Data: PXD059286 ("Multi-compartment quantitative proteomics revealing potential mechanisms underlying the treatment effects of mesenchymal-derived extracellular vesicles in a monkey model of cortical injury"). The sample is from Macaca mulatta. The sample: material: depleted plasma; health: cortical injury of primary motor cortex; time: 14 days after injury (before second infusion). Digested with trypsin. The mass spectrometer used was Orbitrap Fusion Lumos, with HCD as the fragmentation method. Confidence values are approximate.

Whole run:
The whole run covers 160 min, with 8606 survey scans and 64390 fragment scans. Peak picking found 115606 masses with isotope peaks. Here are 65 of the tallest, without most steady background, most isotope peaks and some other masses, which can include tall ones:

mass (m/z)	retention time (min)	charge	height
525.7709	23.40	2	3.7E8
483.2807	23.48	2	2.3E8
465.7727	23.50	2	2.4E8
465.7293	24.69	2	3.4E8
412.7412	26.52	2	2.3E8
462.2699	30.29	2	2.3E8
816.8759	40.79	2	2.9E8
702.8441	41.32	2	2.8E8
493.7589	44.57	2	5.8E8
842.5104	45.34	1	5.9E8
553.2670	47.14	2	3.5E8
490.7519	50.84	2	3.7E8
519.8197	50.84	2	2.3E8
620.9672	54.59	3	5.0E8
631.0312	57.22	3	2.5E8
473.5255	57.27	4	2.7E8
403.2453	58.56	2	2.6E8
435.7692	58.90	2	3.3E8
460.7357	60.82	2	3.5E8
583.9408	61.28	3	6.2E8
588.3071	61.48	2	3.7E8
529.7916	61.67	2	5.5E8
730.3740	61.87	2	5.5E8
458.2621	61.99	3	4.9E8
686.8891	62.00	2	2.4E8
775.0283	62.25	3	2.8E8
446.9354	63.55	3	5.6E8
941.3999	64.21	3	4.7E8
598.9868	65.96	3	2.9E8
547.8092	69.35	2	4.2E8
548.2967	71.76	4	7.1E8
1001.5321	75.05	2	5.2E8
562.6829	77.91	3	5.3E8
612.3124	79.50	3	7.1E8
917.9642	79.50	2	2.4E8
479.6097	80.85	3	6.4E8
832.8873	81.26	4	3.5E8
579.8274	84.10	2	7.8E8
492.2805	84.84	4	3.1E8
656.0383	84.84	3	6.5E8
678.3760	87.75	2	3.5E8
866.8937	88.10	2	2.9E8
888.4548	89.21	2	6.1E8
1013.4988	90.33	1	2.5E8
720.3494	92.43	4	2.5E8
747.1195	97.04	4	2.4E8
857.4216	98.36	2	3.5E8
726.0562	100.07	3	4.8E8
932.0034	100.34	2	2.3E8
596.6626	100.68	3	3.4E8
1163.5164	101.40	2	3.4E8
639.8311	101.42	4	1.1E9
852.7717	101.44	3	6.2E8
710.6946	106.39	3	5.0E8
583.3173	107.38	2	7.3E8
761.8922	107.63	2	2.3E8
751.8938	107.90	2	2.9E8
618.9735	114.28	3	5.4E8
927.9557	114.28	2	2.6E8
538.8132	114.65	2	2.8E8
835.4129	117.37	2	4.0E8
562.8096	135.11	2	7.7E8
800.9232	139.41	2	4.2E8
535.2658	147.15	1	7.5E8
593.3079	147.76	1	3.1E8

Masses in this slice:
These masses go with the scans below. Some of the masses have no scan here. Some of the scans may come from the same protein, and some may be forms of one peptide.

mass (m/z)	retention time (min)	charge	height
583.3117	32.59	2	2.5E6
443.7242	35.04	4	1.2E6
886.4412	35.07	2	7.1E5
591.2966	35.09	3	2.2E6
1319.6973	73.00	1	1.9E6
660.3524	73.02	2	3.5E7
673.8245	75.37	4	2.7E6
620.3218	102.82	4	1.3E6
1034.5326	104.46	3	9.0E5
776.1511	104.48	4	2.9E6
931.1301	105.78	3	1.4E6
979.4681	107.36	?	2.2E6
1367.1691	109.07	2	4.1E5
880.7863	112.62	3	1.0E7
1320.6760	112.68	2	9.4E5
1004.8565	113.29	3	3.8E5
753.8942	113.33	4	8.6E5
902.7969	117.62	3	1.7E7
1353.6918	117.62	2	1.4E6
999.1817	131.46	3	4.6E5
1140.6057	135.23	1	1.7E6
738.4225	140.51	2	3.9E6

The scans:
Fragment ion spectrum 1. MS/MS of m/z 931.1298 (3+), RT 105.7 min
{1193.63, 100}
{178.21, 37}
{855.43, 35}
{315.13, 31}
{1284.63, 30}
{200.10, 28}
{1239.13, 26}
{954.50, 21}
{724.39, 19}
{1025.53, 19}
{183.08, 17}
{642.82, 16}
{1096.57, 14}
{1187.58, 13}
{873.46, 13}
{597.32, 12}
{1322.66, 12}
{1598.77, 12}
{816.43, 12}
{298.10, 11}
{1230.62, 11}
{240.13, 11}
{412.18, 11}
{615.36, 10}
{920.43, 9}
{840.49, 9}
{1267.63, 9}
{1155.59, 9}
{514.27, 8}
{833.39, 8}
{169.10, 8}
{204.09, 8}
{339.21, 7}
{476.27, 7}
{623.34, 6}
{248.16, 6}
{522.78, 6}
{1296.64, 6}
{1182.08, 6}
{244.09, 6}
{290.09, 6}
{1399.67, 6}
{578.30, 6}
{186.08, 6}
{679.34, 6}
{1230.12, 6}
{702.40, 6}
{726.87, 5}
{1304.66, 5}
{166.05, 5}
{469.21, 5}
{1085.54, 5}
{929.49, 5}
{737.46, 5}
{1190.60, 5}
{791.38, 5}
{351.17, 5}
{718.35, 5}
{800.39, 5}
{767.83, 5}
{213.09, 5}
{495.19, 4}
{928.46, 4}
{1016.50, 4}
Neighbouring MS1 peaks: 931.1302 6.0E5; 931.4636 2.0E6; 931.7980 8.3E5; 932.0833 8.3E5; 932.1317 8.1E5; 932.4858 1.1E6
What each peak is: 248.16 y2; 476.27 y4; 623.34 y5; 724.39 y6; 855.43 y7; 954.50 y8; 1025.53 y9; 1096.57 y10; 1193.63 y11; 597.32 y11 2+; 1322.66 y12; 1190.60 y23 2+; 1239.13 y24 2+; 1296.64 y25 2+; 200.10 b2; 315.13 b3; 412.18 b4; 679.34 b7; 929.49 b9; 1187.58 b12; 1284.63 b13; 642.82 b13 2+; 1598.77 b16; 1304.66 y12-H2O; 1182.08 y23-NH3 2+; 1230.12 y24-H2O 2+; 1230.62 y24-NH3 2+; 183.08 b2-NH3; 298.10 b3-NH3; 169.10 int PA; 213.09 int DP; 240.13 int PAA; 244.09 int QD; 339.21 int PAAV; 495.19 int MTFD; 615.36 int PPAVHL
Proposed peptide: AQDPPAVHLSNGPGQEPAAVMTFDLTK
Assignment confidence: near certain, 99%
From: Sex hormone-binding globulin (SHBG, F6Z7P7)

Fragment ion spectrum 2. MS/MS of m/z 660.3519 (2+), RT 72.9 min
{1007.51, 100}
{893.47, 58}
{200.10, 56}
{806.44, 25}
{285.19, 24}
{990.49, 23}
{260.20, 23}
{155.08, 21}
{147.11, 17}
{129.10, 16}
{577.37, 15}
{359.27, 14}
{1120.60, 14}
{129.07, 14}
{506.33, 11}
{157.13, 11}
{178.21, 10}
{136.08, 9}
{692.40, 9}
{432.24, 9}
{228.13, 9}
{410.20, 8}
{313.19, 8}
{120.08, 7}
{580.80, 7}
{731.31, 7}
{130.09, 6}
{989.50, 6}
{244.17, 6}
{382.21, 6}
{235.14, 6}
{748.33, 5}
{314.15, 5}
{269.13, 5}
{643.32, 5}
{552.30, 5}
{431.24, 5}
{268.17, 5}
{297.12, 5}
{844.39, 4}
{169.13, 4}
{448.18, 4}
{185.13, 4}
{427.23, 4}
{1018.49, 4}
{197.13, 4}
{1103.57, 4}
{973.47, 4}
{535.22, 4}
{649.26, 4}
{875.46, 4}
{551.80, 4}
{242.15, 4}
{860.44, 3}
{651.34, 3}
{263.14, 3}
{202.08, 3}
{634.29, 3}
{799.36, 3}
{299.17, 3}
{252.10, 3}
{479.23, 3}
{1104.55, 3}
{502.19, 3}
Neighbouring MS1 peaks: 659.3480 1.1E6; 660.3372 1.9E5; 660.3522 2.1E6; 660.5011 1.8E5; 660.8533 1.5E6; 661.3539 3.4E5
What each peak is: 147.11 y1; 260.20 y2; 359.27 y3; 506.33 y4; 577.37 y5; 692.40 y6; 806.44 y7; 893.47 y8; 1007.51 y9; 1120.60 y10; 129.07 b2; 200.10 b3; 313.19 b4; 427.23 b5; 129.10 y1-H2O; 130.09 y1-NH3; 875.46 y8-H2O; 989.50 y9-H2O; 990.49 y9-NH3; 1103.57 y10-NH3; 551.80 y10-H2O 2+; 552.30 y10-NH3 2+; 410.20 b5-NH3; 285.19 a4; 651.34 precursor-H2O 2+; 157.13 int AL-CO; 185.13 int AL; 202.08 int NS; 228.13 int LN; 242.15 int GAL; 299.17 int ALN; 448.18 int NDAF; 120.08 immonium F
Proposed peptide: AGALNSNDAFVLK
Assignment confidence: near certain, 99%
From: Gelsolin (GSN, F7HP21)

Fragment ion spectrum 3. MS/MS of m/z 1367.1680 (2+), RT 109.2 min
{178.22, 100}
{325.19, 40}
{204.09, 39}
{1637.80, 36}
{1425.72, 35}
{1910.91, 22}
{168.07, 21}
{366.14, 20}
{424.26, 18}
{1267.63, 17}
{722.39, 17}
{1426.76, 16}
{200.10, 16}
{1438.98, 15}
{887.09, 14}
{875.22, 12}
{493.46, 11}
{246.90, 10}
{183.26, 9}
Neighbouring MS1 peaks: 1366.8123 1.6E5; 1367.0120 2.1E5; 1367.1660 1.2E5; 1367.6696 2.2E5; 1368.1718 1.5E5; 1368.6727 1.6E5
What each peak is: 722.39 y7; 1425.72 y13; 1637.80 y15; 1910.91 y18; 1267.63 y24 2+; 200.10 b2; 325.19 int QPV
Proposed peptide: AQPVQVAEGSEPDGFWEALGGKAAYR
Assignment confidence: toss-up, 60%
Close rivals: another sequence or form (toss-up, 40%)
From: Gelsolin (GSN, F7HP21), if the peptide is right

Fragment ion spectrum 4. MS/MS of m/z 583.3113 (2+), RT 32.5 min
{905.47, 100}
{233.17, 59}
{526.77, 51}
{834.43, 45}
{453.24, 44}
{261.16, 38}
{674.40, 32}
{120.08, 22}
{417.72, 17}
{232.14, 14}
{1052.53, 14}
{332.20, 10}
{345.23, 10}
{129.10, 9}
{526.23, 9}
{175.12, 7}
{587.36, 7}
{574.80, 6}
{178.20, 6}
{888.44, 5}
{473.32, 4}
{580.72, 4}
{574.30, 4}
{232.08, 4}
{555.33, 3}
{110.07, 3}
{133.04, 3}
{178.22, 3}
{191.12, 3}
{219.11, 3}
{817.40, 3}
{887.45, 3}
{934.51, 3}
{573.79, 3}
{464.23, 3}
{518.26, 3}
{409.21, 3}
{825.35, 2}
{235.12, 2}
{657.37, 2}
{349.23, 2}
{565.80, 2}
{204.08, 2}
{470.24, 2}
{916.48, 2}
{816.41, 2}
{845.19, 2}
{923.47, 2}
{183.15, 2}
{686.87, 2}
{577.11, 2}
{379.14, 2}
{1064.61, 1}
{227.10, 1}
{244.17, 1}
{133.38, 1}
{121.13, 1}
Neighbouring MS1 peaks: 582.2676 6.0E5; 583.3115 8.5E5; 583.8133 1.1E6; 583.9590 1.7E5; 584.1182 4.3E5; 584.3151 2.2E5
What each peak is: 175.12 y1; 232.14 y2; 345.23 y3; 473.32 y4; 587.36 y5; 674.40 y6; 834.43 y7; 417.72 y7 2+; 905.47 y8; 453.24 y8 2+; 1052.53 y9; 526.77 y9 2+; 261.16 b2; 332.20 b3; 657.37 y6-NH3; 817.40 y7-NH3; 409.21 y7-NH3 2+; 887.45 y8-H2O; 888.44 y8-NH3; 518.26 y9-NH3 2+; 916.48 b8-H2O; 233.17 a2; 574.80 precursor-NH3 2+; 191.12 int FA-CO; 204.08 int AC[+57.0215]-CO; 219.11 int FA; 232.08 int AC[+57.0215]; 379.14 int FAC[+57.0215]; 120.08 immonium F; 133.04 immonium C(cam)
Proposed peptide: LFAC[+57.0215]SNKIGR
Assignment confidence: near certain, 99%
From: Gelsolin (GSN, F7HP21)

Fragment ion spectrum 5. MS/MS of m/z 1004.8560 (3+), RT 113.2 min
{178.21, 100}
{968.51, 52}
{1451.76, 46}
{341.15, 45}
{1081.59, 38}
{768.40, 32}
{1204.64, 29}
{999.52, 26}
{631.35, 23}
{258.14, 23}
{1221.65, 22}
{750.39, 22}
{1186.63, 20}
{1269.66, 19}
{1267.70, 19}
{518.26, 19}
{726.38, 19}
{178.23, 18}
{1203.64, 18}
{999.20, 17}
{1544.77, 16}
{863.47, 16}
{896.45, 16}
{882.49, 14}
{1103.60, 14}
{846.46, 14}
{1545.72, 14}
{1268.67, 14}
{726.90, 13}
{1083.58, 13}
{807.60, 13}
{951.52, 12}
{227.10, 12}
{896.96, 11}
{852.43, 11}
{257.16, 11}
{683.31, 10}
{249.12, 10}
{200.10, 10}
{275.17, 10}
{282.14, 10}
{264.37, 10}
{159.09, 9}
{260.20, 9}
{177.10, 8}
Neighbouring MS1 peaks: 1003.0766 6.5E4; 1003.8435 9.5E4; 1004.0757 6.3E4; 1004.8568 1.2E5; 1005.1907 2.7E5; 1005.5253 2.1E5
What each peak is: 275.17 y2; 518.26 y4; 631.35 y5; 768.40 y6; 968.51 y8; 1081.59 y9; 1451.76 y12; 726.38 y12 2+; 896.45 y15 2+; 200.10 b2; 750.39 b8; 863.47 b9; 1221.65 b13; 257.16 y2-H2O; 258.14 y2-NH3; 282.14 b3-NH3; 846.46 b9-NH3; 1103.60 b12-NH3; 1203.64 b13-H2O; 1204.64 b13-NH3; 1544.77 b16-NH3; 999.20 precursor-NH3 3+; 227.10 int PE; 341.15 int PEN; 159.09 immonium W
Proposed peptide: QAVGSGHLLSLGTPENPSWLSLHLQDQK
Assignment confidence: very likely, 90%
From: Sex hormone-binding globulin (SHBG, F6Z7P7)

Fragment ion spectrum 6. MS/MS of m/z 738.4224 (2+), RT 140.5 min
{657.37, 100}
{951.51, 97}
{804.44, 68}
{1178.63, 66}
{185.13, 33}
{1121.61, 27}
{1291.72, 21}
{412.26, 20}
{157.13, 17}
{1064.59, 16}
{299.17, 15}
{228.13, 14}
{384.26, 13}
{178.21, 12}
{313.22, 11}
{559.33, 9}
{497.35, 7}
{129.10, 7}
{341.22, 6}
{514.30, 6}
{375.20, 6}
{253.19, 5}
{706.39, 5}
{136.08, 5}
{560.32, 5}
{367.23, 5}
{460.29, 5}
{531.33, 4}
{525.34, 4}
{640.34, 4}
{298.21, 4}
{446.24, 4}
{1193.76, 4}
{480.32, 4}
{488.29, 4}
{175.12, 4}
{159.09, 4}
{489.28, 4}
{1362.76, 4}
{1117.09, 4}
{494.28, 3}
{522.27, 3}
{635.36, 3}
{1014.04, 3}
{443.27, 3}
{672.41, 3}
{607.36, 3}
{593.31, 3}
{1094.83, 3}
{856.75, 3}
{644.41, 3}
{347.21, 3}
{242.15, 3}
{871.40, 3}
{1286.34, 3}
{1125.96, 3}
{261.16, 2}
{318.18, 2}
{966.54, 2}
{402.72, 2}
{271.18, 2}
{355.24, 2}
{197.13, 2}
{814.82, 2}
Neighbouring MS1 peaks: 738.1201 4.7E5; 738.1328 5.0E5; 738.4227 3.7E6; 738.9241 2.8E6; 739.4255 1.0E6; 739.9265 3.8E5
What each peak is: 175.12 y1; 489.28 y4; 560.32 y5; 657.37 y6; 804.44 y7; 402.72 y7 2+; 951.51 y8; 1064.59 y9; 1121.61 y10; 1178.63 y11; 1291.72 y12; 1362.76 y13; 185.13 b2; 298.21 b3; 355.24 b4; 412.26 b5; 525.34 b6; 672.41 b7; 271.18 y2-NH3; 640.34 y6-NH3; 157.13 a2; 384.26 a5; 497.35 a6; 644.41 a7; 228.13 int NL; 242.15 int ALG; 261.16 int LF; 299.17 int ALGG; 318.18 int GLF; 341.22 int LGGL; 375.20 int GGLF
Proposed peptide: IALGGLFFPASNLR
Assignment confidence: near certain, 99%
From: Sex hormone-binding globulin (SHBG, F6Z7P7)

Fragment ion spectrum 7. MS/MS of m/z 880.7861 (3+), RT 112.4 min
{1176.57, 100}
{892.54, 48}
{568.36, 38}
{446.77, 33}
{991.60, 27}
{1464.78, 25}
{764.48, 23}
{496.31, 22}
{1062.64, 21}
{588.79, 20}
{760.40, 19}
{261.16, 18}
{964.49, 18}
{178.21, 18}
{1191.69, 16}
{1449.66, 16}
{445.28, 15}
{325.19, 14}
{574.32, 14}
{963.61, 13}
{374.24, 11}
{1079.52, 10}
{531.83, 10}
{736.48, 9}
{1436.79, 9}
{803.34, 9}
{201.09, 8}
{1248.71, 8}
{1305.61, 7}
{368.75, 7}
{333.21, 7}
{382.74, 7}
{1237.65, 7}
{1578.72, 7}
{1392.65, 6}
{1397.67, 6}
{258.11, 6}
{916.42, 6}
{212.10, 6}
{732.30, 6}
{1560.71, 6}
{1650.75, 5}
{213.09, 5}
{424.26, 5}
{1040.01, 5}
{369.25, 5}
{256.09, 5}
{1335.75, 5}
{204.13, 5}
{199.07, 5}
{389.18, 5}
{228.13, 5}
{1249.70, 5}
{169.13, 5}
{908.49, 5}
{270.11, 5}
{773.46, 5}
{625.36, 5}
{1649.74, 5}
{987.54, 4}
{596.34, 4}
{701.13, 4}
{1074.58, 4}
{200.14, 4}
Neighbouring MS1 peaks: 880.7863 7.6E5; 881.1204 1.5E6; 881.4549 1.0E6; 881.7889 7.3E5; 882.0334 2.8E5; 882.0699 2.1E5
What each peak is: 204.13 y2; 261.16 y3; 374.24 y4; 445.28 y5; 574.32 y6; 760.40 y7; 964.49 y9; 1079.52 y10; 1176.57 y11; 588.79 y11 2+; 1305.61 y12; 1392.65 y13; 1449.66 y14; 1578.72 y15; 1649.74 y16; 568.36 b5; 333.21 b6 2+; 764.48 b7; 382.74 b7 2+; 892.54 b8; 446.77 b8 2+; 991.60 b9; 496.31 b9 2+; 1062.64 b10; 531.83 b10 2+; 1191.69 b11; 596.34 b11 2+; 1248.71 b12; 1335.75 b13; 1464.78 b14; 1560.71 y15-H2O; 736.48 a7; 963.61 a9; 1436.79 a14; 200.14 int VQ-CO; 201.09 int AE; 213.09 int PD; 228.13 int VQ; 258.11 int AEG; 270.11 int PDG; 325.19 int QPV; 424.26 int PVQV; 732.30 int PDGFWE; 1650.75 y16 13C
Proposed peptide: VLRAQPVQVAEGSEPDGFWEALGGK
Assignment confidence: near certain, 99%
From: Gelsolin (GSN, F7HP21)

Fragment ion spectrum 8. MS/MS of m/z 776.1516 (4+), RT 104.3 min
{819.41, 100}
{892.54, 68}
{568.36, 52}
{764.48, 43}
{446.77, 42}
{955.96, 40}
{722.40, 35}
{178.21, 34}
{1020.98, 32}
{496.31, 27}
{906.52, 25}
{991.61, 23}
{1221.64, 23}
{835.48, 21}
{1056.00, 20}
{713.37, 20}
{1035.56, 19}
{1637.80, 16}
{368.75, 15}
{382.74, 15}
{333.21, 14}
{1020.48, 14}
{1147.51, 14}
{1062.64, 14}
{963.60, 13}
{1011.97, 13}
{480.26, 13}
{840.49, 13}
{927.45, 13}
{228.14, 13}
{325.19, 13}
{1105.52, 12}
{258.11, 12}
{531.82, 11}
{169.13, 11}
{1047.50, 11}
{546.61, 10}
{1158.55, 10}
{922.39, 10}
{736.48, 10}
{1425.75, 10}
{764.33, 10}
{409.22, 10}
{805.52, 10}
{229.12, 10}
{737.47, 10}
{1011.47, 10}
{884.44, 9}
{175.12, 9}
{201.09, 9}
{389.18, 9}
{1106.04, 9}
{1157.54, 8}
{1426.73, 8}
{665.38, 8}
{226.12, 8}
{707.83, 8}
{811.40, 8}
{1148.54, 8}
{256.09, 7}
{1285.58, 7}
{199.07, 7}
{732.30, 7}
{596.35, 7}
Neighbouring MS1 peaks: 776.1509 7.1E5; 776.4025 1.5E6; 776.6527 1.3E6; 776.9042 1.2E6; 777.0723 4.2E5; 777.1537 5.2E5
Against scan 7, the neutral mass is about 461.24 Da heavier. Shared peaks include that scan's b7 2+, b8, b8 2+, b9, b9 2+, b10, b10 2+ and b11 2+. Moved by the same mass: that scan's y2 to 665.38 (y6 here), y3 to 722.40 (y7 here), y4 to 835.48 (y8 here), y5 to 906.52 (y9 here), y6 to 1035.56 (y10 here).
What each peak is: 175.12 y1; 409.22 y3; 480.26 y4; 665.38 y6; 722.40 y7; 835.48 y8; 906.52 y9; 1035.56 y10; 1221.64 y11; 1425.75 y13; 713.37 y13 2+; 1637.80 y15; 819.41 y15 2+; 546.61 y15 3+; 927.45 y17 2+; 955.96 y18 2+; 1020.48 y19 2+; 1056.00 y20 2+; 1105.52 y21 2+; 568.36 b5; 333.21 b6 2+; 764.48 b7; 382.74 b7 2+; 892.54 b8; 446.77 b8 2+; 991.61 b9; 496.31 b9 2+; 1062.64 b10; 531.82 b10 2+; 596.35 b11 2+; 1011.47 y19-H2O 2+; 1011.97 y19-NH3 2+; 1047.50 y20-NH3 2+; 736.48 a7; 201.09 int AE; 226.12 int QP; 228.14 int VQ; 258.11 int AEG; 325.19 int QPV; 732.30 int PDGFWE; 1020.98 y19 2+ 13C
Proposed peptide: VLRAQPVQVAEGSEPDGFWEALGGKAAYR
Assignment confidence: near certain, 99%
From: Gelsolin (GSN, F7HP21)

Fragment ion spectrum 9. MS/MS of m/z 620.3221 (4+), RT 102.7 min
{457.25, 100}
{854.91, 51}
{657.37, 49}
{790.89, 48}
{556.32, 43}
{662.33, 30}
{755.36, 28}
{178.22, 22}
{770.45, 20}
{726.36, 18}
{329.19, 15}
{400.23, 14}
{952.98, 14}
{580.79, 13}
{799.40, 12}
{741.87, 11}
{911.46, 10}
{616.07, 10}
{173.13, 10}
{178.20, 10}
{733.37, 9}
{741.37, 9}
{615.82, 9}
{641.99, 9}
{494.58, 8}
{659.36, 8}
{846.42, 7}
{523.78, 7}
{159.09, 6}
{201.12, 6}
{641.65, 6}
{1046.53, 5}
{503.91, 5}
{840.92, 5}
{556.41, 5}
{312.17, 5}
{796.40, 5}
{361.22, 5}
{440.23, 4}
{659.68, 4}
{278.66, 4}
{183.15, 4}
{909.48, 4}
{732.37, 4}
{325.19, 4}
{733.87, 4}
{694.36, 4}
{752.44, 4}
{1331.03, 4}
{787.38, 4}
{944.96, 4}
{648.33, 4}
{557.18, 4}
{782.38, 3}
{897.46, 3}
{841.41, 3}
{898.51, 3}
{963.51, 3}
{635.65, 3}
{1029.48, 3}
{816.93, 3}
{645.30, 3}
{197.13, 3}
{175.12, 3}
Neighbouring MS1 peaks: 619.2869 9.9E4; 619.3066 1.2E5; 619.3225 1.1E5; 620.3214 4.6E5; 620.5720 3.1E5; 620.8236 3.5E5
What each peak is: 175.12 y1; 329.19 y3; 400.23 y4; 457.25 y5; 556.32 y6; 278.66 y6 2+; 657.37 y7; 770.45 y8; 898.51 y9; 796.40 b7; 909.48 b8; 523.78 b9 2+; 580.79 b10 2+; 662.33 b11 2+; 755.36 b12 2+; 503.91 b12 3+; 790.89 b13 2+; 854.91 b14 2+; 911.46 b15 2+; 641.65 b16 3+; 312.17 y3-NH3; 440.23 y5-NH3; 752.44 y8-H2O; 897.46 y16-NH3 2+; 952.98 b16-H2O 2+; 615.82 precursor-H2O 4+; 616.07 precursor-NH3 4+; 173.13 int TV-CO; 201.12 int TV; 159.09 immonium W; 641.99 b16 3+ 13C
Proposed peptide: DGRPEIQLHNYWAQLTVGAGPR
Assignment confidence: near certain, 99%
From: Sex hormone-binding globulin (SHBG, F6Z7P7)

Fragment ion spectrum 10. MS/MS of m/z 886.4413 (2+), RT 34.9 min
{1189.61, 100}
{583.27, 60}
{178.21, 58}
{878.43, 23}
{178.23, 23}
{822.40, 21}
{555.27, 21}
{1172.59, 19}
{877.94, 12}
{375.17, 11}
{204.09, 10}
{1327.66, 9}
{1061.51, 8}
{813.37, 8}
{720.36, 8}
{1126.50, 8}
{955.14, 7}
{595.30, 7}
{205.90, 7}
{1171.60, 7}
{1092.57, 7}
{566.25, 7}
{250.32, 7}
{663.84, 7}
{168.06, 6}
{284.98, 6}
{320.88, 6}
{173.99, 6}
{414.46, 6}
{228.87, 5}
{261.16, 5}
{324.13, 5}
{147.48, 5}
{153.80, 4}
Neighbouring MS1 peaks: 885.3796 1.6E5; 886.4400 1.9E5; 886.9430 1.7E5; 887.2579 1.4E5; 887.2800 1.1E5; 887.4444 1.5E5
What each peak is: 261.16 y2; 1092.57 y9; 1189.61 y10; 595.30 y10 2+; 663.84 y11 2+; 822.40 y14 2+; 375.17 b3; 583.27 b5; 813.37 b14 2+; 1171.60 y10-H2O; 1172.59 y10-NH3; 566.25 b5-NH3; 555.27 a5; 877.94 precursor-NH3 2+; 324.13 int DAH; 878.43 precursor-NH3 2+ 13C
Proposed peptide: KMDAHPPRLFAC[+57.0215]SNK
Assignment confidence: near certain, 99%
From: Gelsolin (GSN, F7HP21)

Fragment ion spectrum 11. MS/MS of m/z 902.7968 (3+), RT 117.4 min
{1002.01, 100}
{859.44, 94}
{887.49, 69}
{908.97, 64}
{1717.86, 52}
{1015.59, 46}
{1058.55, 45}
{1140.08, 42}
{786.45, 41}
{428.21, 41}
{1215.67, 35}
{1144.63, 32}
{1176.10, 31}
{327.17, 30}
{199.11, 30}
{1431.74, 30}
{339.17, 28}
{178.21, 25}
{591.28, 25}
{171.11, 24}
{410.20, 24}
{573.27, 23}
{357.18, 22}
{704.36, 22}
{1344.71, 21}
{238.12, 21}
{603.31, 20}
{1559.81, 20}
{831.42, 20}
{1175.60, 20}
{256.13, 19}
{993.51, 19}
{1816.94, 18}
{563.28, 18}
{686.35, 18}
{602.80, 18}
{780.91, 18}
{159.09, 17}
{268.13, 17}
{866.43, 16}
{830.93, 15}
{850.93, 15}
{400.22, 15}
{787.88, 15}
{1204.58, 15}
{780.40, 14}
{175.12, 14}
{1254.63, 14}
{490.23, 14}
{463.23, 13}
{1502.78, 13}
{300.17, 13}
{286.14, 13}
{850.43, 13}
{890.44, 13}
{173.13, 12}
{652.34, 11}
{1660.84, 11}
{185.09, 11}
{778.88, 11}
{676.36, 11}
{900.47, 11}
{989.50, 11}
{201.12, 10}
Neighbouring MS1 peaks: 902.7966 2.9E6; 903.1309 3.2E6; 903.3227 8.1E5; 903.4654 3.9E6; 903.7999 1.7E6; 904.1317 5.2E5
What each peak is: 175.12 y1; 786.45 y7; 887.49 y8; 1015.59 y9; 1144.63 y10; 1215.67 y11; 1344.71 y12; 1431.74 y13; 1502.78 y14; 1559.81 y15; 780.40 y15 2+; 1660.84 y16; 830.93 y16 2+; 1717.86 y17; 859.44 y17 2+; 1816.94 y18; 908.97 y18 2+; 1002.01 y19 2+; 1058.55 y20 2+; 1140.08 y21 2+; 1175.60 y22 2+; 1254.63 y24 2+; 199.11 b2; 286.14 b3; 357.18 b4; 428.21 b5; 591.28 b6; 704.36 b7; 890.44 b8; 989.50 b9; 1204.58 b12; 850.43 y17-H2O 2+; 850.93 y17-NH3 2+; 900.47 y18-NH3 2+; 993.51 y19-NH3 2+; 268.13 b3-H2O; 339.17 b4-H2O; 410.20 b5-H2O; 573.27 b6-H2O; 686.35 b7-H2O; 171.11 a2; 400.22 a5; 563.28 a6; 676.36 a7; 185.09 int PS; 238.12 int PSA-H2O; 256.13 int PSA; 300.17 int LW; 327.17 int PSAA; 463.23 int YLW; 490.23 int PSAAY; 603.31 int PSAAYL; 159.09 immonium W; 780.91 y15 2+ 13C; 831.42 y16 2+ 13C; 1176.10 y22 2+ 13C
Proposed peptide: TPSAAYLWVGTGASEAEKTGAQELLR
Assignment confidence: near certain, 99%
From: Gelsolin (GSN, F7HP21)

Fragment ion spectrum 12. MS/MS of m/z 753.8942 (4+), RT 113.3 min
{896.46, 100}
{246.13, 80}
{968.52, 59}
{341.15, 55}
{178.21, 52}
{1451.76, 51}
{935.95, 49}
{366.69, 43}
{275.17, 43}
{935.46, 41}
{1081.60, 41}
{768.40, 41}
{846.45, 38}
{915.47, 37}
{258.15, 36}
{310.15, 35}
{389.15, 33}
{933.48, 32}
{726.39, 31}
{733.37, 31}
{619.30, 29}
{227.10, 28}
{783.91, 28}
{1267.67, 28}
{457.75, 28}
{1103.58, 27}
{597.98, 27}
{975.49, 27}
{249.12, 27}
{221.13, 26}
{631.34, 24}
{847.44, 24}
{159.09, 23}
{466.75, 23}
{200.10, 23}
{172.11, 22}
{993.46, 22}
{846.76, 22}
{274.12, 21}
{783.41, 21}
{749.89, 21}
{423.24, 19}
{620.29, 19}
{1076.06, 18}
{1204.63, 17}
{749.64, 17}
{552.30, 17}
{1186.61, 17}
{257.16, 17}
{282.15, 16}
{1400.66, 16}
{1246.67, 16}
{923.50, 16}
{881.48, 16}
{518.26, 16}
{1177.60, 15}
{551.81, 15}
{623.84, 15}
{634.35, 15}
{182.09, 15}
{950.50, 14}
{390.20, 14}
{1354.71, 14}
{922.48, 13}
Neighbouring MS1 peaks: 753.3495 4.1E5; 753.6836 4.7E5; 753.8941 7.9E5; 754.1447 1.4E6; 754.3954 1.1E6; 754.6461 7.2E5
The same neutral mass as scan 5, at another charge and at about the same time. Shared peaks include that scan's y4, y5, y6, y8, y9, y12, y12 2+ and y15 2+.
What each peak is: 275.17 y2; 390.20 y3; 518.26 y4; 631.34 y5; 768.40 y6; 881.48 y7; 968.52 y8; 1081.60 y9; 1267.67 y10; 634.35 y10 2+; 423.24 y10 3+; 1354.71 y11; 1451.76 y12; 726.39 y12 2+; 783.41 y13 2+; 896.46 y15 2+; 597.98 y15 3+; 975.49 y17 2+; 200.10 b2; 950.50 b10; 257.16 y2-H2O; 258.15 y2-NH3; 182.09 b2-H2O; 282.15 b3-NH3; 619.30 b7-H2O; 620.29 b7-NH3; 310.15 b7-H2O 2+; 733.37 b8-NH3; 366.69 b8-H2O 2+; 846.45 b9-NH3; 933.48 b10-NH3; 466.75 b10-H2O 2+; 1103.58 b12-NH3; 551.81 b12-H2O 2+; 552.30 b12-NH3 2+; 1204.63 b13-NH3; 172.11 a2; 749.64 precursor-NH3 4+; 227.10 int PE; 341.15 int PEN; 159.09 immonium W; 749.89 precursor-NH3 4+ 13C; 783.91 y13 2+ 13C
Proposed peptide: QAVGSGHLLSLGTPENPSWLSLHLQDQK
Assignment confidence: near certain, 99%
From: Sex hormone-binding globulin (SHBG, F6Z7P7)

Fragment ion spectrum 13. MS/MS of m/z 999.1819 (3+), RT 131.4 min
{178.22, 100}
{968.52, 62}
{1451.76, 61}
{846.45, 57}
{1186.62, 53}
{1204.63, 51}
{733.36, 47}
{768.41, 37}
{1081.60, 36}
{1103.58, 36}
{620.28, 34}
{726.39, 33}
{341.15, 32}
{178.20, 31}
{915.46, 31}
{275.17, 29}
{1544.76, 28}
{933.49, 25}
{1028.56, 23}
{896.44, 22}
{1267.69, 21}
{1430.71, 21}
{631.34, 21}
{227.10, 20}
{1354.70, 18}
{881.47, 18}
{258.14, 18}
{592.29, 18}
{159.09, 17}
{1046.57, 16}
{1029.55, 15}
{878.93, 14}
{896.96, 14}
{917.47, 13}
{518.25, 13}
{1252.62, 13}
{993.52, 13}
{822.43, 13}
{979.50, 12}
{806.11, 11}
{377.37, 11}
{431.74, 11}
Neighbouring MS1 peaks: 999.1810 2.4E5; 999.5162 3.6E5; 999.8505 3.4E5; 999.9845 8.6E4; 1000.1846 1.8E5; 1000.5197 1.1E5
Against scan 5, this peptide measures about 17.02 Da lighter. Recurring here: scan 5's y4, y5, y6, y8, y9, y12, y12 2+ and y15 2+. Shifted by that mass: that scan's b8 to 733.36, b9 to 846.45, b13 to 1204.63.
What each peak is: 275.17 y2; 518.25 y4; 631.34 y5; 768.41 y6; 881.47 y7; 968.52 y8; 1081.60 y9; 1267.69 y10; 1354.70 y11; 1451.76 y12; 726.39 y12 2+; 896.44 y15 2+; 620.28 b7; 733.36 b8; 846.45 b9; 933.49 b10; 1046.57 b11; 1103.58 b12; 1204.63 b13; 1430.71 b15; 1544.76 b16; 258.14 y2-NH3; 915.46 b10-H2O; 1028.56 b11-H2O; 1029.55 b11-NH3; 1186.62 b13-H2O; 993.52 precursor-NH3 3+; 227.10 int PE; 341.15 int PEN; 159.09 immonium W
Proposed peptide: [-17.0265]-QAVGSGHLLSLGTPENPSWLSLHLQDQK
Assignment confidence: near certain, 99%
From: Sex hormone-binding globulin (SHBG, F6Z7P7)

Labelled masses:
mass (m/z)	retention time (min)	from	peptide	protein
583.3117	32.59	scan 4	LFAC[+57.0215]SNKIGR	GSN
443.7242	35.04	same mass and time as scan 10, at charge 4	KMDAHPPRLFAC[+57.0215]SNK	GSN
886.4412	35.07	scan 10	KMDAHPPRLFAC[+57.0215]SNK	GSN
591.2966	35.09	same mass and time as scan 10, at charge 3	KMDAHPPRLFAC[+57.0215]SNK	GSN
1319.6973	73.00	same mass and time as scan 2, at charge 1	AGALNSNDAFVLK	GSN
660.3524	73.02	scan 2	AGALNSNDAFVLK	GSN
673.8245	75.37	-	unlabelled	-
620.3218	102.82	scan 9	DGRPEIQLHNYWAQLTVGAGPR	SHBG
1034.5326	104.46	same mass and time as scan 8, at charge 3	VLRAQPVQVAEGSEPDGFWEALGGKAAYR	GSN
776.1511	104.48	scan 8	VLRAQPVQVAEGSEPDGFWEALGGKAAYR	GSN
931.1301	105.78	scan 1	AQDPPAVHLSNGPGQEPAAVMTFDLTK	SHBG
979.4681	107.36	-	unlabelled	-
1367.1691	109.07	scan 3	AQPVQVAEGSEPDGFWEALGGKAAYR (uncertain)	GSN, if the peptide is right
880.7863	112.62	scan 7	VLRAQPVQVAEGSEPDGFWEALGGK	GSN
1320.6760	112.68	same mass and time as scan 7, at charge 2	VLRAQPVQVAEGSEPDGFWEALGGK	GSN
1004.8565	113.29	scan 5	QAVGSGHLLSLGTPENPSWLSLHLQDQK	SHBG
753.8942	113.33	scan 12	QAVGSGHLLSLGTPENPSWLSLHLQDQK	SHBG
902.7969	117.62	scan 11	TPSAAYLWVGTGASEAEKTGAQELLR	GSN
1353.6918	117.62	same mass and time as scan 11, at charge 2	TPSAAYLWVGTGASEAEKTGAQELLR	GSN
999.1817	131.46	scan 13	[-17.0265]-QAVGSGHLLSLGTPENPSWLSLHLQDQK	SHBG
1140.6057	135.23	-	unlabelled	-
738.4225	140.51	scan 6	IALGGLFFPASNLR	SHBG

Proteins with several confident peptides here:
- Scans 1, 5, 6, 9, 12 and 13: 4 peptides of Sex hormone-binding globulin (SHBG, F6Z7P7). These scans cover residues 129-155, 195-216, 263-276 and 351-378 of its 495 residues.
- Scans 2, 4, 7, 8, 10 and 11: 6 peptides of Gelsolin (GSN, F7HP21). These scans cover residues 612-679 and 688-705 of its 809 residues. Scan 3 may belong here too.